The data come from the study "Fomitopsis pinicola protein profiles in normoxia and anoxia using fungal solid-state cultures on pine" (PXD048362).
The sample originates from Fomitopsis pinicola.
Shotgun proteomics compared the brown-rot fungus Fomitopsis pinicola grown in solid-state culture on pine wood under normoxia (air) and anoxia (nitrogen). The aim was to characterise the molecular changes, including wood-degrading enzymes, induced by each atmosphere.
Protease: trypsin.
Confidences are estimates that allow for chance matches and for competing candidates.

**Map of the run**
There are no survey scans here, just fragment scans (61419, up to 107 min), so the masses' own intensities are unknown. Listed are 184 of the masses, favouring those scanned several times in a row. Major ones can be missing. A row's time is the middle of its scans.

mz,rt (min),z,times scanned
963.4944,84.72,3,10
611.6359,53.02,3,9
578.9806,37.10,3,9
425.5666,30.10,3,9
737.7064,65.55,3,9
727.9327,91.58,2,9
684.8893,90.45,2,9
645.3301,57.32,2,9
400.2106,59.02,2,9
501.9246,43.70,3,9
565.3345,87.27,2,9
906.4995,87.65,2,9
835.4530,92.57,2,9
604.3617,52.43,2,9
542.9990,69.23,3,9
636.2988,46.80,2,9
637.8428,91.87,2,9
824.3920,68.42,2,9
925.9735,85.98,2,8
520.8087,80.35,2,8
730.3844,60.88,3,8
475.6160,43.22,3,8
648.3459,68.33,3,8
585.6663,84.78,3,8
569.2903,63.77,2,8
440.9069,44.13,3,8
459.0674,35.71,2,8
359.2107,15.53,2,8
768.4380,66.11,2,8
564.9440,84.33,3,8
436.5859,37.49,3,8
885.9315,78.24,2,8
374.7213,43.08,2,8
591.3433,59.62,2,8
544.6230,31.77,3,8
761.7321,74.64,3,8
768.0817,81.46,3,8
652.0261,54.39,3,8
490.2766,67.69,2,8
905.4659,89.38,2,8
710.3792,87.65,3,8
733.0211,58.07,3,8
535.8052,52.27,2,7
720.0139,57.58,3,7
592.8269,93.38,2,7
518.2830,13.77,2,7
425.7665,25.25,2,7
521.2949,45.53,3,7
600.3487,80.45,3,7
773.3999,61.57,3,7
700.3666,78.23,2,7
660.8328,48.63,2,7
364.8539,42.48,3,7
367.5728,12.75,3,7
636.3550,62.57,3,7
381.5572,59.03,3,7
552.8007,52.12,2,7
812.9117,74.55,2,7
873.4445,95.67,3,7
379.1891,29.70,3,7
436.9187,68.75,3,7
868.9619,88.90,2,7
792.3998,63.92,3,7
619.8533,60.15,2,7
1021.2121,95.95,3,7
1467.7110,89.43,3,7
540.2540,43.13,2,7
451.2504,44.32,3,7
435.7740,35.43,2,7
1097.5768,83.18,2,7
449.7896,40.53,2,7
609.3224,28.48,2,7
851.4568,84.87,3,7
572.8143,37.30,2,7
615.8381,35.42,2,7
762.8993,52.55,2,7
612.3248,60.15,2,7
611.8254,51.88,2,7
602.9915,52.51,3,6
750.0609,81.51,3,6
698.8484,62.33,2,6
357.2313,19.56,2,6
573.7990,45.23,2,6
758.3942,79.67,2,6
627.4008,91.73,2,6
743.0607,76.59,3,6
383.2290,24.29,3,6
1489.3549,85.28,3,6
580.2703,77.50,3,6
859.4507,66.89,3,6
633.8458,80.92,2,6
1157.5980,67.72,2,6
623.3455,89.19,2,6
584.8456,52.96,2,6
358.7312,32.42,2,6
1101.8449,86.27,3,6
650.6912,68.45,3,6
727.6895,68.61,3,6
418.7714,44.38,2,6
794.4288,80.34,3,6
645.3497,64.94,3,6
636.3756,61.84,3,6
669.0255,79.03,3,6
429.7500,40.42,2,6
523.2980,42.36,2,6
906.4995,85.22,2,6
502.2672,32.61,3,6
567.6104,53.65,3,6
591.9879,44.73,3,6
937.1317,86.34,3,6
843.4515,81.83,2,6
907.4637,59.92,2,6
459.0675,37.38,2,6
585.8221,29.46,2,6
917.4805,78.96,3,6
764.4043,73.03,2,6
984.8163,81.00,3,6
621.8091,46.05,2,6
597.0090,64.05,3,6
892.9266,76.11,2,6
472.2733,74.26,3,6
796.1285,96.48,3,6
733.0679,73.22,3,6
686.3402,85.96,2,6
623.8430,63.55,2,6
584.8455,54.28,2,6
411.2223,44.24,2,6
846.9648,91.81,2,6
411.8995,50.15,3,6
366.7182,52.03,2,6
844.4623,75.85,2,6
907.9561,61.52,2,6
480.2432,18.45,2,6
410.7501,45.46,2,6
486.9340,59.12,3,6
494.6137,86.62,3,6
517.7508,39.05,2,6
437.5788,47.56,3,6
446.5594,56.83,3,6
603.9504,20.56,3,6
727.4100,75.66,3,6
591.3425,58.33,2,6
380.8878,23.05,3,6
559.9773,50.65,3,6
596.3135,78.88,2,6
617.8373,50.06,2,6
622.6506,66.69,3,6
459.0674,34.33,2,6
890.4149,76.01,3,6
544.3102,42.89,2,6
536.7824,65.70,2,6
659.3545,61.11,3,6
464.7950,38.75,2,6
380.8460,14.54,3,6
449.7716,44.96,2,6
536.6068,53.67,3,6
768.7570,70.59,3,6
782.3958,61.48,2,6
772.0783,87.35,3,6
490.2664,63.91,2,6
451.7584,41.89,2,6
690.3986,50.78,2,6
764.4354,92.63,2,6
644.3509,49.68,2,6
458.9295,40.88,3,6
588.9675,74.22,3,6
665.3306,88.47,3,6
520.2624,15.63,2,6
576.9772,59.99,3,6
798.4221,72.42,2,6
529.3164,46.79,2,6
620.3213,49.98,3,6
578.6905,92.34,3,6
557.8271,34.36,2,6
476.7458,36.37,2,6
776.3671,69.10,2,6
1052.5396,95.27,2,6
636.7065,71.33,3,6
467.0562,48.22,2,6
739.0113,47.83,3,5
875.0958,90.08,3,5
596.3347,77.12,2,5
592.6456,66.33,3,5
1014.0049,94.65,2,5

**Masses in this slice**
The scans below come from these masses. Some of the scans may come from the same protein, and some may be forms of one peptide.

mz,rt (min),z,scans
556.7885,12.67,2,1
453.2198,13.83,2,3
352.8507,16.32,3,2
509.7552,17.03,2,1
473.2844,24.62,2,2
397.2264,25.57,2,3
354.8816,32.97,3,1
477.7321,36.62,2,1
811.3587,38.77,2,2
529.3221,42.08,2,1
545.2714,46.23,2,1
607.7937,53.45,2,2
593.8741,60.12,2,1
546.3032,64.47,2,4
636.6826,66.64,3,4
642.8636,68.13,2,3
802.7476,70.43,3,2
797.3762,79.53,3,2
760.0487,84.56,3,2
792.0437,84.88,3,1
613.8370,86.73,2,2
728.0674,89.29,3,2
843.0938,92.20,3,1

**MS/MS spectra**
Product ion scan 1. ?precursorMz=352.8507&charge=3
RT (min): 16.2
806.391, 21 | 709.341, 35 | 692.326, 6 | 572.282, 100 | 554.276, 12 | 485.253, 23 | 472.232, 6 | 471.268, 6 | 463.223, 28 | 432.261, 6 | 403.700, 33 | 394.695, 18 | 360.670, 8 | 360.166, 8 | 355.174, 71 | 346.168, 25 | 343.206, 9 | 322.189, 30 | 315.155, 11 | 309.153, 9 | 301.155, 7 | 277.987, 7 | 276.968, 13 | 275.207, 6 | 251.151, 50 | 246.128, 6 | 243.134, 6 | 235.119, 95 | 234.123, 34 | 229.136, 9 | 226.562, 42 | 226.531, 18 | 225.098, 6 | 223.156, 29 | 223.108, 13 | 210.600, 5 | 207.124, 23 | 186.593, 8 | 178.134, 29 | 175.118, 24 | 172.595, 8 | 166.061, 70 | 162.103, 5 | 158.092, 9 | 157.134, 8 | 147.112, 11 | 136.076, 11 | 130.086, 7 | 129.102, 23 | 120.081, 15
Leading candidate: LHPHSYFR 99%
Protein: Uricase (FOMPIDRAFT_1026455, S8EVI9, Fomitopsis schrenkii)
What each peak is: 175.118 y1, 322.189 y2, 572.282 y4, 709.341 y5, 355.174 y5++, 806.391 y6, 403.700 y6++, 472.232 y7++, 315.155 y7+++, 251.151 b2, 485.253 b4, 243.134 b4++, 158.092 y1-NH3, 692.326 y5-NH3, 346.168 y5-H2O++, 394.695 y6-H2O++, 463.223 y7-H2O++, 554.276 b5-H2O, 223.156 a2, 207.124 HP-CO internal, 225.098 HS internal, 235.119 HP internal, 120.081 imm F, 136.076 imm Y

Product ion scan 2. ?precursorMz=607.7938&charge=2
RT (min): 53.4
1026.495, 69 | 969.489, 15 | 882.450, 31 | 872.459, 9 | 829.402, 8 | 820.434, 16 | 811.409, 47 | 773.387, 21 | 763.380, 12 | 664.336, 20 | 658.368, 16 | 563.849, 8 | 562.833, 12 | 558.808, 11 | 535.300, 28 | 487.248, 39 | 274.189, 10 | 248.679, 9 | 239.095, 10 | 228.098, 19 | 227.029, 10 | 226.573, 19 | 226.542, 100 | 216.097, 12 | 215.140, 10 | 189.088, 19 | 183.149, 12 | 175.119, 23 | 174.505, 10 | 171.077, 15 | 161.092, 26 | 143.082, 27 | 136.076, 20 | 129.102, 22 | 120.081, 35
Leading candidate: STGSAFENFVR 99%
Protein: Uricase (FOMPIDRAFT_1026455, S8EVI9, Fomitopsis schrenkii)
What each peak is: 175.119 y1, 274.189 y2, 535.300 y4, 664.336 y5, 811.409 y6, 882.450 y7, 969.489 y8, 1026.495 y9, 189.088 b2, 171.077 b2-H2O, 228.098 b3-H2O, 161.092 a2, 216.097 GSA internal, 120.081 imm F

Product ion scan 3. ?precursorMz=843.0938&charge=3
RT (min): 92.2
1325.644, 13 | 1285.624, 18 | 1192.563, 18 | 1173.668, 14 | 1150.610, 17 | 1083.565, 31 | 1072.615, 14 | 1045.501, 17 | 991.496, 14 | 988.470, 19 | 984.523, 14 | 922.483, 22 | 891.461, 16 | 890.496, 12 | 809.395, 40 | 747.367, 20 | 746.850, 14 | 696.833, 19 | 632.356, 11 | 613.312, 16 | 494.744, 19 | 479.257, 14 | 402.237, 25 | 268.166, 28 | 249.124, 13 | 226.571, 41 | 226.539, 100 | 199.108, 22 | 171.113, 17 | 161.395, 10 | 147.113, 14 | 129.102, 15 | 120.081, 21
Leading candidate: TPSGDFRPFIASTDLIGC(+57.02)INFAK 90%
Protein: Proteasome subunit beta (FOMPIDRAFT_158383, S8EP43, Fomitopsis schrenkii)
What each peak is: 147.113 y1, 479.257 y4, 809.395 y7, 922.483 y8, 1150.610 y10, 199.108 b2, 746.850 b14++, 129.102 y1-H2O, 696.833 y13-NH3++, 988.470 b9-NH3, 171.113 a2, 120.081 imm F

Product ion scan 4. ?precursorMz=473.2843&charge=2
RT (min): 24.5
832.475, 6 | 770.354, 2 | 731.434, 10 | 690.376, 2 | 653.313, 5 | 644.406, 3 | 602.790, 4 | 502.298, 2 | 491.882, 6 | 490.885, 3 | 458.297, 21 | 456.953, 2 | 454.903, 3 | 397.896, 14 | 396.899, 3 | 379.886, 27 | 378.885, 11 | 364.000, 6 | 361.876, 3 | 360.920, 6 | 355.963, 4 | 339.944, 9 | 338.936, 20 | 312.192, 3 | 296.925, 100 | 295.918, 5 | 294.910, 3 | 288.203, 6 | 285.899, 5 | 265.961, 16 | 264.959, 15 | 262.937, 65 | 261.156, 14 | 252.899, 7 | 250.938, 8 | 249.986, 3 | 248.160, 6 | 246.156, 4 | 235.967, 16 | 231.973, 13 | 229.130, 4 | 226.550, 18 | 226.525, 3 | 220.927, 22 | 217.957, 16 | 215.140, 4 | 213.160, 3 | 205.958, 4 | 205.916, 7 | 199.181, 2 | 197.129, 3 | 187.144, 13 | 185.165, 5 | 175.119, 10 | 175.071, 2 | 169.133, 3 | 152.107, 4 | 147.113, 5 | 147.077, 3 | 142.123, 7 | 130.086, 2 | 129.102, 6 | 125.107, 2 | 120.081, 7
Leading candidate: LTSSVPITK 90%
Protein: Dihydrodipicolinate synthetase (FOMPIDRAFT_1059824, S8EDV2, Fomitopsis schrenkii)
What each peak is: 147.113 y1, 248.160 y2, 458.297 y4, 644.406 y6, 731.434 y7, 832.475 y8, 215.140 b2, 129.102 y1-H2O, 130.086 y1-NH3, 197.129 b2-H2O, 187.144 a2

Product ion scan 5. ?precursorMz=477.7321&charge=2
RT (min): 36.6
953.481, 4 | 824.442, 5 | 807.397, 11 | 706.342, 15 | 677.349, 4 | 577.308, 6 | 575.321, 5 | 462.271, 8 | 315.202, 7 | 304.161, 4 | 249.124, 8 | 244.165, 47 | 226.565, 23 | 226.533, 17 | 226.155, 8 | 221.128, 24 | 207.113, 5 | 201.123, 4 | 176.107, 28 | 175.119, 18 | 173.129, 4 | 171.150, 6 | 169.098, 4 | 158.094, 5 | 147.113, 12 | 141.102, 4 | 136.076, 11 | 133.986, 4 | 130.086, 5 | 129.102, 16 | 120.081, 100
Leading candidate: FTEDFAPK 99%
Protein: Phospholipid/glycerol acyltransferase domain-containing protein (FOMPIDRAFT_1154639, S8EPE5, Fomitopsis schrenkii)
What each peak is: 147.113 y1, 244.165 y2, 315.202 y3, 462.271 y4, 577.308 y5, 706.342 y6, 807.397 y7, 249.124 b2, 129.102 y1-H2O, 130.086 y1-NH3, 226.155 y2-H2O, 221.128 a2, 141.102 AP-CO internal, 169.098 AP internal, 120.081 imm F

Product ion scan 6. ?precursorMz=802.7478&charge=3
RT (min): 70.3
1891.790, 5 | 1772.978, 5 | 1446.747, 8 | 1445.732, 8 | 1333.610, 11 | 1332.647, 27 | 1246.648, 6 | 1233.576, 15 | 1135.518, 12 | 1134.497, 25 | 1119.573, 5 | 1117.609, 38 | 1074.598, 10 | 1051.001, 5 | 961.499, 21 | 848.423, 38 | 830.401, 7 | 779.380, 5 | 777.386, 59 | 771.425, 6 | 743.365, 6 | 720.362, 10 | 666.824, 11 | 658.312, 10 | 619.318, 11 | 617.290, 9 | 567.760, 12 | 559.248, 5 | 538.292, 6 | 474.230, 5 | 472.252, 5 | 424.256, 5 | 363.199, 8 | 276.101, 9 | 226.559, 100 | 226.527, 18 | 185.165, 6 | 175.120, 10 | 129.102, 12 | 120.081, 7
Leading candidate: KTLNDNGFEDVVIIAGTGAQSTR 99%
Protein: Dihydrodipicolinate synthetase (FOMPIDRAFT_1059824, S8EDV2, Fomitopsis schrenkii)
What each peak is: 175.120 y1, 363.199 y3, 619.318 y6, 720.362 y7, 777.386 y8, 848.423 y9, 961.499 y10, 1074.598 y11, 743.365 b7, 1134.497 b10, 567.760 b10++, 1233.576 b11, 617.290 b11++, 1332.647 b12, 666.824 b12++, 1445.732 b13, 474.230 y4-NH3, 830.401 y9-H2O, 472.252 y10-H2O++, 559.248 b10-NH3++, 658.312 b12-NH3++, 120.081 imm F, 1446.747 b13 isotope

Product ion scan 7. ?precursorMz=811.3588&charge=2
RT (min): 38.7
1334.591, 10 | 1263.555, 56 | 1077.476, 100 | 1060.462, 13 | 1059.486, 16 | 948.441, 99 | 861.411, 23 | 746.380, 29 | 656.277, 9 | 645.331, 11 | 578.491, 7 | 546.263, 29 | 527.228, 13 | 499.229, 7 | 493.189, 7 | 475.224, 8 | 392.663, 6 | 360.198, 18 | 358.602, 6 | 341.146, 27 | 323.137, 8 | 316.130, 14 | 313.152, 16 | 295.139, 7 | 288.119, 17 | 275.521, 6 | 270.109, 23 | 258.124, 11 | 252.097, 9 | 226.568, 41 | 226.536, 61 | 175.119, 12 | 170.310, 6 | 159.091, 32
Leading candidate: EGTAWESDTVADNAR 99%
Protein: Uricase (FOMPIDRAFT_1026455, S8EVI9, Fomitopsis schrenkii)
What each peak is: 175.119 y1, 360.198 y3, 475.224 y4, 546.263 y5, 645.331 y6, 746.380 y7, 861.411 y8, 948.441 y9, 1077.476 y10, 1263.555 y11, 1334.591 y12, 288.119 b3, 1059.486 y10-H2O, 1060.462 y10-NH3, 270.109 b3-H2O, 341.146 b4-H2O, 527.228 b5-H2O, 656.277 b6-H2O, 258.124 AW internal, 316.130 WE internal, 159.091 imm W

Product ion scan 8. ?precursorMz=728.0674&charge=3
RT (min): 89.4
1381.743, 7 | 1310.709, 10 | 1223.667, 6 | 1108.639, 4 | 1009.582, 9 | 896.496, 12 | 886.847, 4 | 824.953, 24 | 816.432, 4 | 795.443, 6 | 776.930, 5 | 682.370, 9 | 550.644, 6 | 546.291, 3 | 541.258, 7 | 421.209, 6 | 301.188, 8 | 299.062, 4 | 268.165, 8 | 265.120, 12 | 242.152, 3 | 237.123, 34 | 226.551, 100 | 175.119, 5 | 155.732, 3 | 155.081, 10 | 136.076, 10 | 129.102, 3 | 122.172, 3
Leading candidate: TYVGLPGLASDVLTLHEQLR 99%
Protein: Proteasome subunit beta (FOMPIDRAFT_158383, S8EP43, Fomitopsis schrenkii)
What each peak is: 175.119 y1, 682.370 y5, 795.443 y6, 896.496 y7, 1009.582 y8, 1108.639 y9, 1223.667 y10, 1310.709 y11, 1381.743 y12, 824.953 y15++, 265.120 b2, 421.209 b4, 816.432 y15-NH3++, 237.123 a2, 155.081 PG internal, 242.152 QL internal, 268.165 GLP internal, 136.076 imm Y

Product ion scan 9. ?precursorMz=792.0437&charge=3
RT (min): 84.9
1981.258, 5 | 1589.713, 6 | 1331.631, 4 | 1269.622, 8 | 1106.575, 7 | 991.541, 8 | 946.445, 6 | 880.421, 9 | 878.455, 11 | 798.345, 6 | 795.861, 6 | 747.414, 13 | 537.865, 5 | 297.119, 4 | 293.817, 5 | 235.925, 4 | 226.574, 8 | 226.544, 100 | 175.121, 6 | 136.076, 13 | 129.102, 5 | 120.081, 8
Leading candidate: LGNQAMGISSNFDKIFDMTER 60%
Protein: Proteasome subunit beta (FOMPIDRAFT_158383, S8EP43, Fomitopsis schrenkii), if the peptide is right
What each peak is: 175.121 y1, 798.345 y6, 1589.713 y13, 880.421 y15++, 120.081 imm F

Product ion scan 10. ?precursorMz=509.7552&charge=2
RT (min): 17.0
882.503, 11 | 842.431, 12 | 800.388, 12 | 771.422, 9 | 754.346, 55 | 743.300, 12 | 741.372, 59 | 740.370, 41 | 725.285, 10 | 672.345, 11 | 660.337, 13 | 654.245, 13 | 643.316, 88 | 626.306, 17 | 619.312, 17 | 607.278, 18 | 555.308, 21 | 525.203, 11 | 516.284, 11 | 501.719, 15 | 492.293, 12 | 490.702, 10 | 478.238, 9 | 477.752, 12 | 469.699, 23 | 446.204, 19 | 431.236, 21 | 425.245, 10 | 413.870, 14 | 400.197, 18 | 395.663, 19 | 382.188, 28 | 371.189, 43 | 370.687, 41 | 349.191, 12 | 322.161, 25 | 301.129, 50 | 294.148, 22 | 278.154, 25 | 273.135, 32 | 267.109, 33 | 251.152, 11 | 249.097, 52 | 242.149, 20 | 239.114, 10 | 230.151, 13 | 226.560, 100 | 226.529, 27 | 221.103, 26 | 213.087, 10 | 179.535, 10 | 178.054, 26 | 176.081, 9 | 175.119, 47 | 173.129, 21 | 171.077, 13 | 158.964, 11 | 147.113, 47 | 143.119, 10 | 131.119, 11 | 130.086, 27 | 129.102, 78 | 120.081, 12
Leading candidate: HYVPIDM(+15.99)K 95%
Protein: Uricase (FOMPIDRAFT_1026455, S8EVI9, Fomitopsis schrenkii)
What each peak is: 147.113 y1, 294.148 y2, 619.312 y5, 301.129 b2, 400.197 b3, 129.102 y1-H2O, 130.086 y1-NH3, 230.151 y2-CH4SO, 382.188 b3-H2O, 273.135 a2, 477.752 precursor-CH4SO++
Probably mixed in: EHFEEAMK [z=2] - 267.109 b2, 278.154 y2, 349.191 y3, 607.278 y5, 743.300 b6, 754.346 y6

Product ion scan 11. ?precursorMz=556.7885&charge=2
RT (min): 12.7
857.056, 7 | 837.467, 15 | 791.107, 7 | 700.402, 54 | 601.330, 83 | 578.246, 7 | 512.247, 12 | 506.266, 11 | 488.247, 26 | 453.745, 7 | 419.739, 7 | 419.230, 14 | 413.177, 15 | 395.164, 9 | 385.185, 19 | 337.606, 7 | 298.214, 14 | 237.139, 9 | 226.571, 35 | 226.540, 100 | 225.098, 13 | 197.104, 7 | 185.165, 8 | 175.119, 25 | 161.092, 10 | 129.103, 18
Leading candidate: TSSHVLSPER 99%
Protein: Uricase (FOMPIDRAFT_1026455, S8EVI9, Fomitopsis schrenkii)
What each peak is: 175.119 y1, 488.247 y4, 601.330 y5, 700.402 y6, 837.467 y7, 419.230 y7++, 506.266 y9++, 413.177 b4, 512.247 b5, 453.745 y8-H2O++, 395.164 b4-H2O, 161.092 a2, 385.185 a4, 197.104 SH-CO internal, 225.098 SH internal

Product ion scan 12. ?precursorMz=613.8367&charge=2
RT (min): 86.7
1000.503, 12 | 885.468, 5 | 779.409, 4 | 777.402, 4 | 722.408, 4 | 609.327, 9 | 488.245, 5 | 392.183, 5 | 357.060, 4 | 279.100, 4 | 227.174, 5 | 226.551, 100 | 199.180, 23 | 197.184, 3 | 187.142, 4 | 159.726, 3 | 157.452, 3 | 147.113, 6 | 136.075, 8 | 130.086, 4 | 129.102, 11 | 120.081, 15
Leading candidate: LLDYIYDALK 99%
Protein: Phospholipid/glycerol acyltransferase domain-containing protein (FOMPIDRAFT_1154639, S8EPE5, Fomitopsis schrenkii)
What each peak is: 147.113 y1, 609.327 y5, 722.408 y6, 885.468 y7, 1000.503 y8, 227.174 b2, 129.102 y1-H2O, 130.086 y1-NH3, 199.180 a2, 392.183 LDY internal, 136.075 imm Y

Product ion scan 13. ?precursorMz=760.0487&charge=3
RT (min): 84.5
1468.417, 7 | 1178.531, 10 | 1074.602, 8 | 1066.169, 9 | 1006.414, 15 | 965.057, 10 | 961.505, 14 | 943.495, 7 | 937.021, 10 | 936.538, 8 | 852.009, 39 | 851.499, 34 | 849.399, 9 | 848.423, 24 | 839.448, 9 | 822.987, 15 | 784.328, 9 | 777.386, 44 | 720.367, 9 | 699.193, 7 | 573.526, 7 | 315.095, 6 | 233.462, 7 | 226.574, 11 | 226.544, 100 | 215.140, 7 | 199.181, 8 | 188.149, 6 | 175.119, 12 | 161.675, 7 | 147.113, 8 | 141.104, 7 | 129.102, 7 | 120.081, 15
Against scan 6, the neutral mass is about 128.10 Da lighter. Recurring here: scan 6's y1, y7, y8, y9, y10 and y11. Shifted by that mass: that scan's b10 to 1006.414 (b9 here).
Leading candidate: TLNDNGFEDVVIIAGTGAQSTR 90%
Protein: Dihydrodipicolinate synthetase (FOMPIDRAFT_1059824, S8EDV2, Fomitopsis schrenkii)
What each peak is: 175.119 y1, 720.367 y7, 777.386 y8, 848.423 y9, 961.505 y10, 1074.602 y11, 215.140 b2, 1006.414 b9, 943.495 y10-H2O, 120.081 imm F

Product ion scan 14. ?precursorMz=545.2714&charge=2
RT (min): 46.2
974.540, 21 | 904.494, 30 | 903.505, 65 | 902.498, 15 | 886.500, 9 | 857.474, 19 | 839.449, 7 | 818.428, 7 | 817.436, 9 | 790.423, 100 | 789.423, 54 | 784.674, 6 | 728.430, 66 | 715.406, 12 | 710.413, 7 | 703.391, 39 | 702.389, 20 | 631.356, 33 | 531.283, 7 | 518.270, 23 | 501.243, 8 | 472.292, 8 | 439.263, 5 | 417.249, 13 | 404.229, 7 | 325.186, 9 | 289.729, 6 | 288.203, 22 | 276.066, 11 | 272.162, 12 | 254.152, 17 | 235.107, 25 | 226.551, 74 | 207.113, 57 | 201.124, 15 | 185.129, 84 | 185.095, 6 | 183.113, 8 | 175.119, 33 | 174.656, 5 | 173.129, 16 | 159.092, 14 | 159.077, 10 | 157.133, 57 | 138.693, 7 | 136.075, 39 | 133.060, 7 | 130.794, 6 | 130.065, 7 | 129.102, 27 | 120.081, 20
Leading candidate: DC(+57.02)VAIAGDLR 90%
Protein: Proteasome subunit beta (FOMPIDRAFT_158383, S8EP43, Fomitopsis schrenkii)
What each peak is: 175.119 y1, 288.203 y2, 531.283 y5, 715.406 y7, 276.066 b2
Probably mixed in: LALSALNSAAR [z=2] - 185.129 b2, 404.229 y4, 518.270 y5, 631.356 y6, 702.389 y7, 789.423 y8

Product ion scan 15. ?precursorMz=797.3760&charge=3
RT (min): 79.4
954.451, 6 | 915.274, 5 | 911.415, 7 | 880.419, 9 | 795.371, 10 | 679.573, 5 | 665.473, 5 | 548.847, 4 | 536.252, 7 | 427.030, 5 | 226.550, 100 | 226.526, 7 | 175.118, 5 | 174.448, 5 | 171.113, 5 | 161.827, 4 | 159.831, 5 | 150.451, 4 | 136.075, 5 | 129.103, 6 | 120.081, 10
Leading candidate: LGNQAM(+15.99)GISSNFDKIFDMTER 90%
Protein: Proteasome subunit beta (FOMPIDRAFT_158383, S8EP43, Fomitopsis schrenkii)
What each peak is: 175.118 y1, 536.252 y4, 911.415 y7, 795.371 y13++, 880.419 y15++, 171.113 b2, 120.081 imm F

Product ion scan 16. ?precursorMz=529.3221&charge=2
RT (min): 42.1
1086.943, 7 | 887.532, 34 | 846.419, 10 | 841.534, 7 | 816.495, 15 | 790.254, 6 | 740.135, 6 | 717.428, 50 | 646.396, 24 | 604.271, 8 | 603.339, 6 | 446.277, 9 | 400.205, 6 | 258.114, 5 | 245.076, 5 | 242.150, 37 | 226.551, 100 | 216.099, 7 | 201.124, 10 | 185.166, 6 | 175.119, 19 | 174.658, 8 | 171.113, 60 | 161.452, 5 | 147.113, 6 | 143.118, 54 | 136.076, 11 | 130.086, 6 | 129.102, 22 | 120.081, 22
Leading candidate: AVAVATVSALR 99%
Protein: Calcium permease (DAEQUDRAFT_702832, A0A165TRT8, Daedalea quercina)
What each peak is: 175.119 y1, 446.277 y4, 646.396 y6, 717.428 y7, 816.495 y8, 887.532 y9, 171.113 b2, 242.150 b3, 143.118 a2, 201.124 TV internal

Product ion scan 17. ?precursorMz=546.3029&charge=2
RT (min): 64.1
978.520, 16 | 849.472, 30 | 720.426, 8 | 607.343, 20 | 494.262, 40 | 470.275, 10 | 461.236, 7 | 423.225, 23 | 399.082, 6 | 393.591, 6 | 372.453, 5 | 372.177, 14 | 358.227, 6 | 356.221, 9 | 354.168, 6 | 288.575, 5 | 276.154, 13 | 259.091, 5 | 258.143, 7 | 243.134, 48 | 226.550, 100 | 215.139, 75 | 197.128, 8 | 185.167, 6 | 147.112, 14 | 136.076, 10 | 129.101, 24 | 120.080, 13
Leading candidate: LEELIAFEK 99%
Protein: Dihydrodipicolinate synthetase (FOMPIDRAFT_1059824, S8EDV2, Fomitopsis schrenkii)
What each peak is: 147.112 y1, 276.154 y2, 423.225 y3, 494.262 y4, 607.343 y5, 720.426 y6, 849.472 y7, 978.520 y8, 243.134 b2, 372.177 b3, 129.101 y1-H2O, 258.143 y2-H2O, 354.168 b3-H2O, 215.139 a2, 259.091 EE internal, 356.221 ELI internal, 120.080 imm F

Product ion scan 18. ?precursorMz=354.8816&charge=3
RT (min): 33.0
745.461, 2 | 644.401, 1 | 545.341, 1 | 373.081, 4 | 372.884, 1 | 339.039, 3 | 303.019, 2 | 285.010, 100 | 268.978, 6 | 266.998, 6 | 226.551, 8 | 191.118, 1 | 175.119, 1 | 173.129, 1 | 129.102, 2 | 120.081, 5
Leading candidate: AFVTVEKLR 90%
Protein: Uricase (FOMPIDRAFT_1026455, S8EVI9, Fomitopsis schrenkii)
What each peak is: 175.119 y1, 545.341 y4, 644.401 y5, 745.461 y6, 191.118 a2, 120.081 imm F

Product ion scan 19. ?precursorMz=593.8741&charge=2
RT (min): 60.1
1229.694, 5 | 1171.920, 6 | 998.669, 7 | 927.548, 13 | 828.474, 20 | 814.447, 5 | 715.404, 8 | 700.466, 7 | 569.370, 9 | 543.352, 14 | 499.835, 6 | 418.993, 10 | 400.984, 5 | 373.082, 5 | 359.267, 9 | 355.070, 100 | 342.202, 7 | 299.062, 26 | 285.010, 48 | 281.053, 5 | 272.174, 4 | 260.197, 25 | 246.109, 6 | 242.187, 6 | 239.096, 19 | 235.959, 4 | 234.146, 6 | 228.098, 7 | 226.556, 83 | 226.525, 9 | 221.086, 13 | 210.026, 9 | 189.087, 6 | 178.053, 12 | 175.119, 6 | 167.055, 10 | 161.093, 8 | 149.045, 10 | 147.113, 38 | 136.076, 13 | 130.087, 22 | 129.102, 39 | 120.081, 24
Leading candidate: TSGIKDLLVLK 99%
Protein: Uricase (FOMPIDRAFT_1026455, S8EVI9, Fomitopsis schrenkii)
What each peak is: 147.113 y1, 260.197 y2, 359.267 y3, 700.466 y6, 998.669 y9, 499.835 y9++, 543.352 y10++, 189.087 b2, 246.109 b3, 715.404 b7, 828.474 b8, 927.548 b9, 129.102 y1-H2O, 130.087 y1-NH3, 242.187 y2-H2O, 228.098 b3-H2O, 161.093 a2, 342.202 DLL internal

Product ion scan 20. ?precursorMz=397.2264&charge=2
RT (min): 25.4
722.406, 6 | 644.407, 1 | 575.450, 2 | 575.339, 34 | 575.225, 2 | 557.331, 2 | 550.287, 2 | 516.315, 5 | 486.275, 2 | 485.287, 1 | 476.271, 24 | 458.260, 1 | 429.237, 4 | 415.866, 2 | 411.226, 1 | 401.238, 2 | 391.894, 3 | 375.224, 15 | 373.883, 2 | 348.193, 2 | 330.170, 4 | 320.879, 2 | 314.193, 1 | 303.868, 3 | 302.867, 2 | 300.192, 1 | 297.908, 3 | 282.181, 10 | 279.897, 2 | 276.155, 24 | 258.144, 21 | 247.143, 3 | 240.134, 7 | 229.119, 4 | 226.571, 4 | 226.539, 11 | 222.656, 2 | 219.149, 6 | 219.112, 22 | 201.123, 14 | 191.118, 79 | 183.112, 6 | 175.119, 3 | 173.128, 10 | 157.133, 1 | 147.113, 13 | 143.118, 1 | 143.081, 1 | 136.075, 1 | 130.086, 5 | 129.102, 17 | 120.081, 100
Compared with scan 18, this peptide measures about 269.18 Da lighter. Shifted by that mass: that scan's y4 to 276.155 (y2 here), y5 to 375.224 (y3 here), y6 to 476.271 (y4 here).
Leading candidate: AFVTVEK 99%
Protein: Uricase (FOMPIDRAFT_1026455, S8EVI9, Fomitopsis schrenkii)
What each peak is: 147.113 y1, 276.155 y2, 375.224 y3, 476.271 y4, 575.339 y5, 722.406 y6, 219.112 b2, 129.102 y1-H2O, 130.086 y1-NH3, 258.144 y2-H2O, 458.260 y4-H2O, 557.331 y5-H2O, 191.118 a2, 173.128 VT-CO internal, 183.112 VT-H2O internal, 201.123 VT internal, 219.149 FV-CO internal, 229.119 VE internal, 247.143 FV internal, 282.181 VTV-H2O internal, 300.192 VTV internal, 348.193 FVT internal, 429.237 VTVE internal, 120.081 imm F

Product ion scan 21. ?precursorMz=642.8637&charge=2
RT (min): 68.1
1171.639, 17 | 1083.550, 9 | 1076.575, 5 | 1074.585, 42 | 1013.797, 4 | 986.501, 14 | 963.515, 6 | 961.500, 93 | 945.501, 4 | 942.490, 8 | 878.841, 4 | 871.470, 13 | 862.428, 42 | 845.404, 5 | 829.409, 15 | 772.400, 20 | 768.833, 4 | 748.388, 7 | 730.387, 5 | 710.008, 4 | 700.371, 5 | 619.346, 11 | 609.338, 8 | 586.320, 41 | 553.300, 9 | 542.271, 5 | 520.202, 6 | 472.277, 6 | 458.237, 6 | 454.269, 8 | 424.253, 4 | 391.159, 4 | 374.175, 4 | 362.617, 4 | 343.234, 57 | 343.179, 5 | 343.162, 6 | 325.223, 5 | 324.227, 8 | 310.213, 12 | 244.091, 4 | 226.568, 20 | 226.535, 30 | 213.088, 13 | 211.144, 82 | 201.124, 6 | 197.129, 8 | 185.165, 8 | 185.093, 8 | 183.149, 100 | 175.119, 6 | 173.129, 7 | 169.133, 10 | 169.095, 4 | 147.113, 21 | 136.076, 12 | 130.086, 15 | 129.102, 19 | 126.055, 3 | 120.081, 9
Leading candidate: IPIVNEFEPVK 99%
Protein: Uricase (FOMPIDRAFT_1026455, S8EVI9, Fomitopsis schrenkii)
What each peak is: 147.113 y1, 343.234 y3, 472.277 y4, 619.346 y5, 748.388 y6, 862.428 y7, 961.500 y8, 1074.585 y9, 1171.639 y10, 586.320 y10++, 211.144 b2, 324.227 b3, 942.490 b8, 129.102 y1-H2O, 130.086 y1-NH3, 325.223 y3-H2O, 454.269 y4-H2O, 845.404 y7-NH3, 183.149 a2, 169.133 PV-CO internal, 197.129 PV internal, 244.091 NE internal, 310.213 PIV internal, 343.162 VNE internal, 391.159 NEF internal, 424.253 PIVN internal, 520.202 NEFE internal, 553.300 PIVNE internal, 700.371 PIVNEF internal, 120.081 imm F
Probably mixed in: LSPDVYSYLAR [z=2] - 175.119 y1, 201.124 b2, 609.338 y5, 772.400 y6, 871.470 y7, 986.501 y8, 1083.550 y9

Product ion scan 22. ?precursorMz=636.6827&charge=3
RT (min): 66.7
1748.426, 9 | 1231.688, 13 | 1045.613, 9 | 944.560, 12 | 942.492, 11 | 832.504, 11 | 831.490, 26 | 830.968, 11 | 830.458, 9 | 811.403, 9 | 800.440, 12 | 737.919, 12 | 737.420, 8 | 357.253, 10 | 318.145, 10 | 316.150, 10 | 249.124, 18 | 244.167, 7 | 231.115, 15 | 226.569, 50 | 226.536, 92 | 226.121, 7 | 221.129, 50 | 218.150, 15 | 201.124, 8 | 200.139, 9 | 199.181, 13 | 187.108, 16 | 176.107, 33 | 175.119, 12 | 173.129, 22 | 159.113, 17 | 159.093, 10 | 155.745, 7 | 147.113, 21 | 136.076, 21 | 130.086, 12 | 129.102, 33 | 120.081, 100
Leading candidate: FTSVEIDATLGKDSIIAK 90%
Protein: Uricase (FOMPIDRAFT_1026455, S8EVI9, Fomitopsis schrenkii)
What each peak is: 147.113 y1, 218.150 y2, 831.490 y8, 944.560 y9, 1045.613 y10, 1231.688 y12, 737.420 y14++, 830.458 y16++, 249.124 b2, 129.102 y1-H2O, 130.086 y1-NH3, 200.139 y2-H2O, 201.124 y2-NH3, 231.115 b2-H2O, 318.145 b3-H2O, 221.129 a2, 159.113 SV-CO internal, 187.108 SV internal, 316.150 SVE internal, 120.081 imm F, 737.919 y14++ isotope

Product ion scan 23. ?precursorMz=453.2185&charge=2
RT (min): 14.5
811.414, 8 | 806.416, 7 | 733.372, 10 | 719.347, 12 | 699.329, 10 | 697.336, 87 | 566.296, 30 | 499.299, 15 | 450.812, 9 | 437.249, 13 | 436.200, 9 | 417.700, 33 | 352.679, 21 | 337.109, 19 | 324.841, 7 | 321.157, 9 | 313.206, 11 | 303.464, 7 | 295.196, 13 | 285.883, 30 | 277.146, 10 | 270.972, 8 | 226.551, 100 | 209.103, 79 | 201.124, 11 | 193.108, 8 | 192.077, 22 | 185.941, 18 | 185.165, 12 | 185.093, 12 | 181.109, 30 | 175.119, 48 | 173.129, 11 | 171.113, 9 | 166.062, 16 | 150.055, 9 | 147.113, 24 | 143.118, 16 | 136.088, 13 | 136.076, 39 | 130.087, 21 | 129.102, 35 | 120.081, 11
Leading candidate: AHMEVYR 90%
Protein: Dihydrodipicolinate synthetase (FOMPIDRAFT_1059824, S8EDV2, Fomitopsis schrenkii)
What each peak is: 175.119 y1, 437.249 y3, 566.296 y4, 697.336 y5, 417.700 y6++, 209.103 b2, 321.157 y2-NH3, 181.109 a2, 136.076 imm Y

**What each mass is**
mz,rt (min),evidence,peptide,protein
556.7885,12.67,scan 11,TSSHVLSPER,Uricase (S8EVI9)
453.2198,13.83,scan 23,AHMEVYR,Dihydrodipicolinate synthetase (S8EDV2)
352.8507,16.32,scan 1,LHPHSYFR,Uricase (S8EVI9)
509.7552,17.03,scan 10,HYVPIDM(+15.99)K,Uricase (S8EVI9)
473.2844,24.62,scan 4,LTSSVPITK,Dihydrodipicolinate synthetase (S8EDV2)
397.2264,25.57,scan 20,AFVTVEK,Uricase (S8EVI9)
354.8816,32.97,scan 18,AFVTVEKLR,Uricase (S8EVI9)
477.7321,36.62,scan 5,FTEDFAPK,Phospholipid/glycerol acyltransferase domain-containing protein (S8EPE5)
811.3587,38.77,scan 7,EGTAWESDTVADNAR,Uricase (S8EVI9)
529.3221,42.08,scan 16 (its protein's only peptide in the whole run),AVAVATVSALR,Calcium permease (A0A165TRT8) (rests on one peptide)
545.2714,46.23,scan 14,DC(+57.02)VAIAGDLR,Proteasome subunit beta (S8EP43)
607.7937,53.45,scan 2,STGSAFENFVR,Uricase (S8EVI9)
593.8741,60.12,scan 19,TSGIKDLLVLK,Uricase (S8EVI9)
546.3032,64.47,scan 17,LEELIAFEK,Dihydrodipicolinate synthetase (S8EDV2)
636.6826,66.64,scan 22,FTSVEIDATLGKDSIIAK,Uricase (S8EVI9)
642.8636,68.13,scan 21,IPIVNEFEPVK,Uricase (S8EVI9)
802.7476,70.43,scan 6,KTLNDNGFEDVVIIAGTGAQSTR,Dihydrodipicolinate synthetase (S8EDV2)
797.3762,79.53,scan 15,LGNQAM(+15.99)GISSNFDKIFDMTER,Proteasome subunit beta (S8EP43)
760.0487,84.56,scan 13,TLNDNGFEDVVIIAGTGAQSTR,Dihydrodipicolinate synthetase (S8EDV2)
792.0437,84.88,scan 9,LGNQAMGISSNFDKIFDMTER (uncertain),"Proteasome subunit beta (S8EP43), if the peptide is right"
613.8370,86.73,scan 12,LLDYIYDALK,Phospholipid/glycerol acyltransferase domain-containing protein (S8EPE5)
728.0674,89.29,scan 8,TYVGLPGLASDVLTLHEQLR,Proteasome subunit beta (S8EP43)
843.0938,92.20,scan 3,TPSGDFRPFIASTDLIGC(+57.02)INFAK,Proteasome subunit beta (S8EP43)

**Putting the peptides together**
- Scans 1, 2, 7, 10, 11, 18, 19, 20, 21 and 22: 10 peptides of Uricase (FOMPIDRAFT_1026455, S8EVI9, Fomitopsis schrenkii). These scans cover residues 73-82, 101-109, 113-131, 138-155, 157-178, 227-241 and 285-292 of its 324 residues.
- Scans 3, 8, 14 and 15: 4 peptides of Proteasome subunit beta (FOMPIDRAFT_158383, S8EP43, Fomitopsis schrenkii). These scans cover residues 18-68 and 115-137 of its 208 residues. Scan 9 may belong here too.
- Scans 4, 6, 13, 17 and 23: 5 peptides of Dihydrodipicolinate synthetase (FOMPIDRAFT_1059824, S8EDV2, Fomitopsis schrenkii). These scans cover residues 72-94, 187-195, 228-234 and 299-307 of its 309 residues.
- Scans 5 and 12: 2 peptides of Phospholipid/glycerol acyltransferase domain-containing protein (FOMPIDRAFT_1154639, S8EPE5, Fomitopsis schrenkii). These scans cover residues 134-141 and 313-322 of its 779 residues.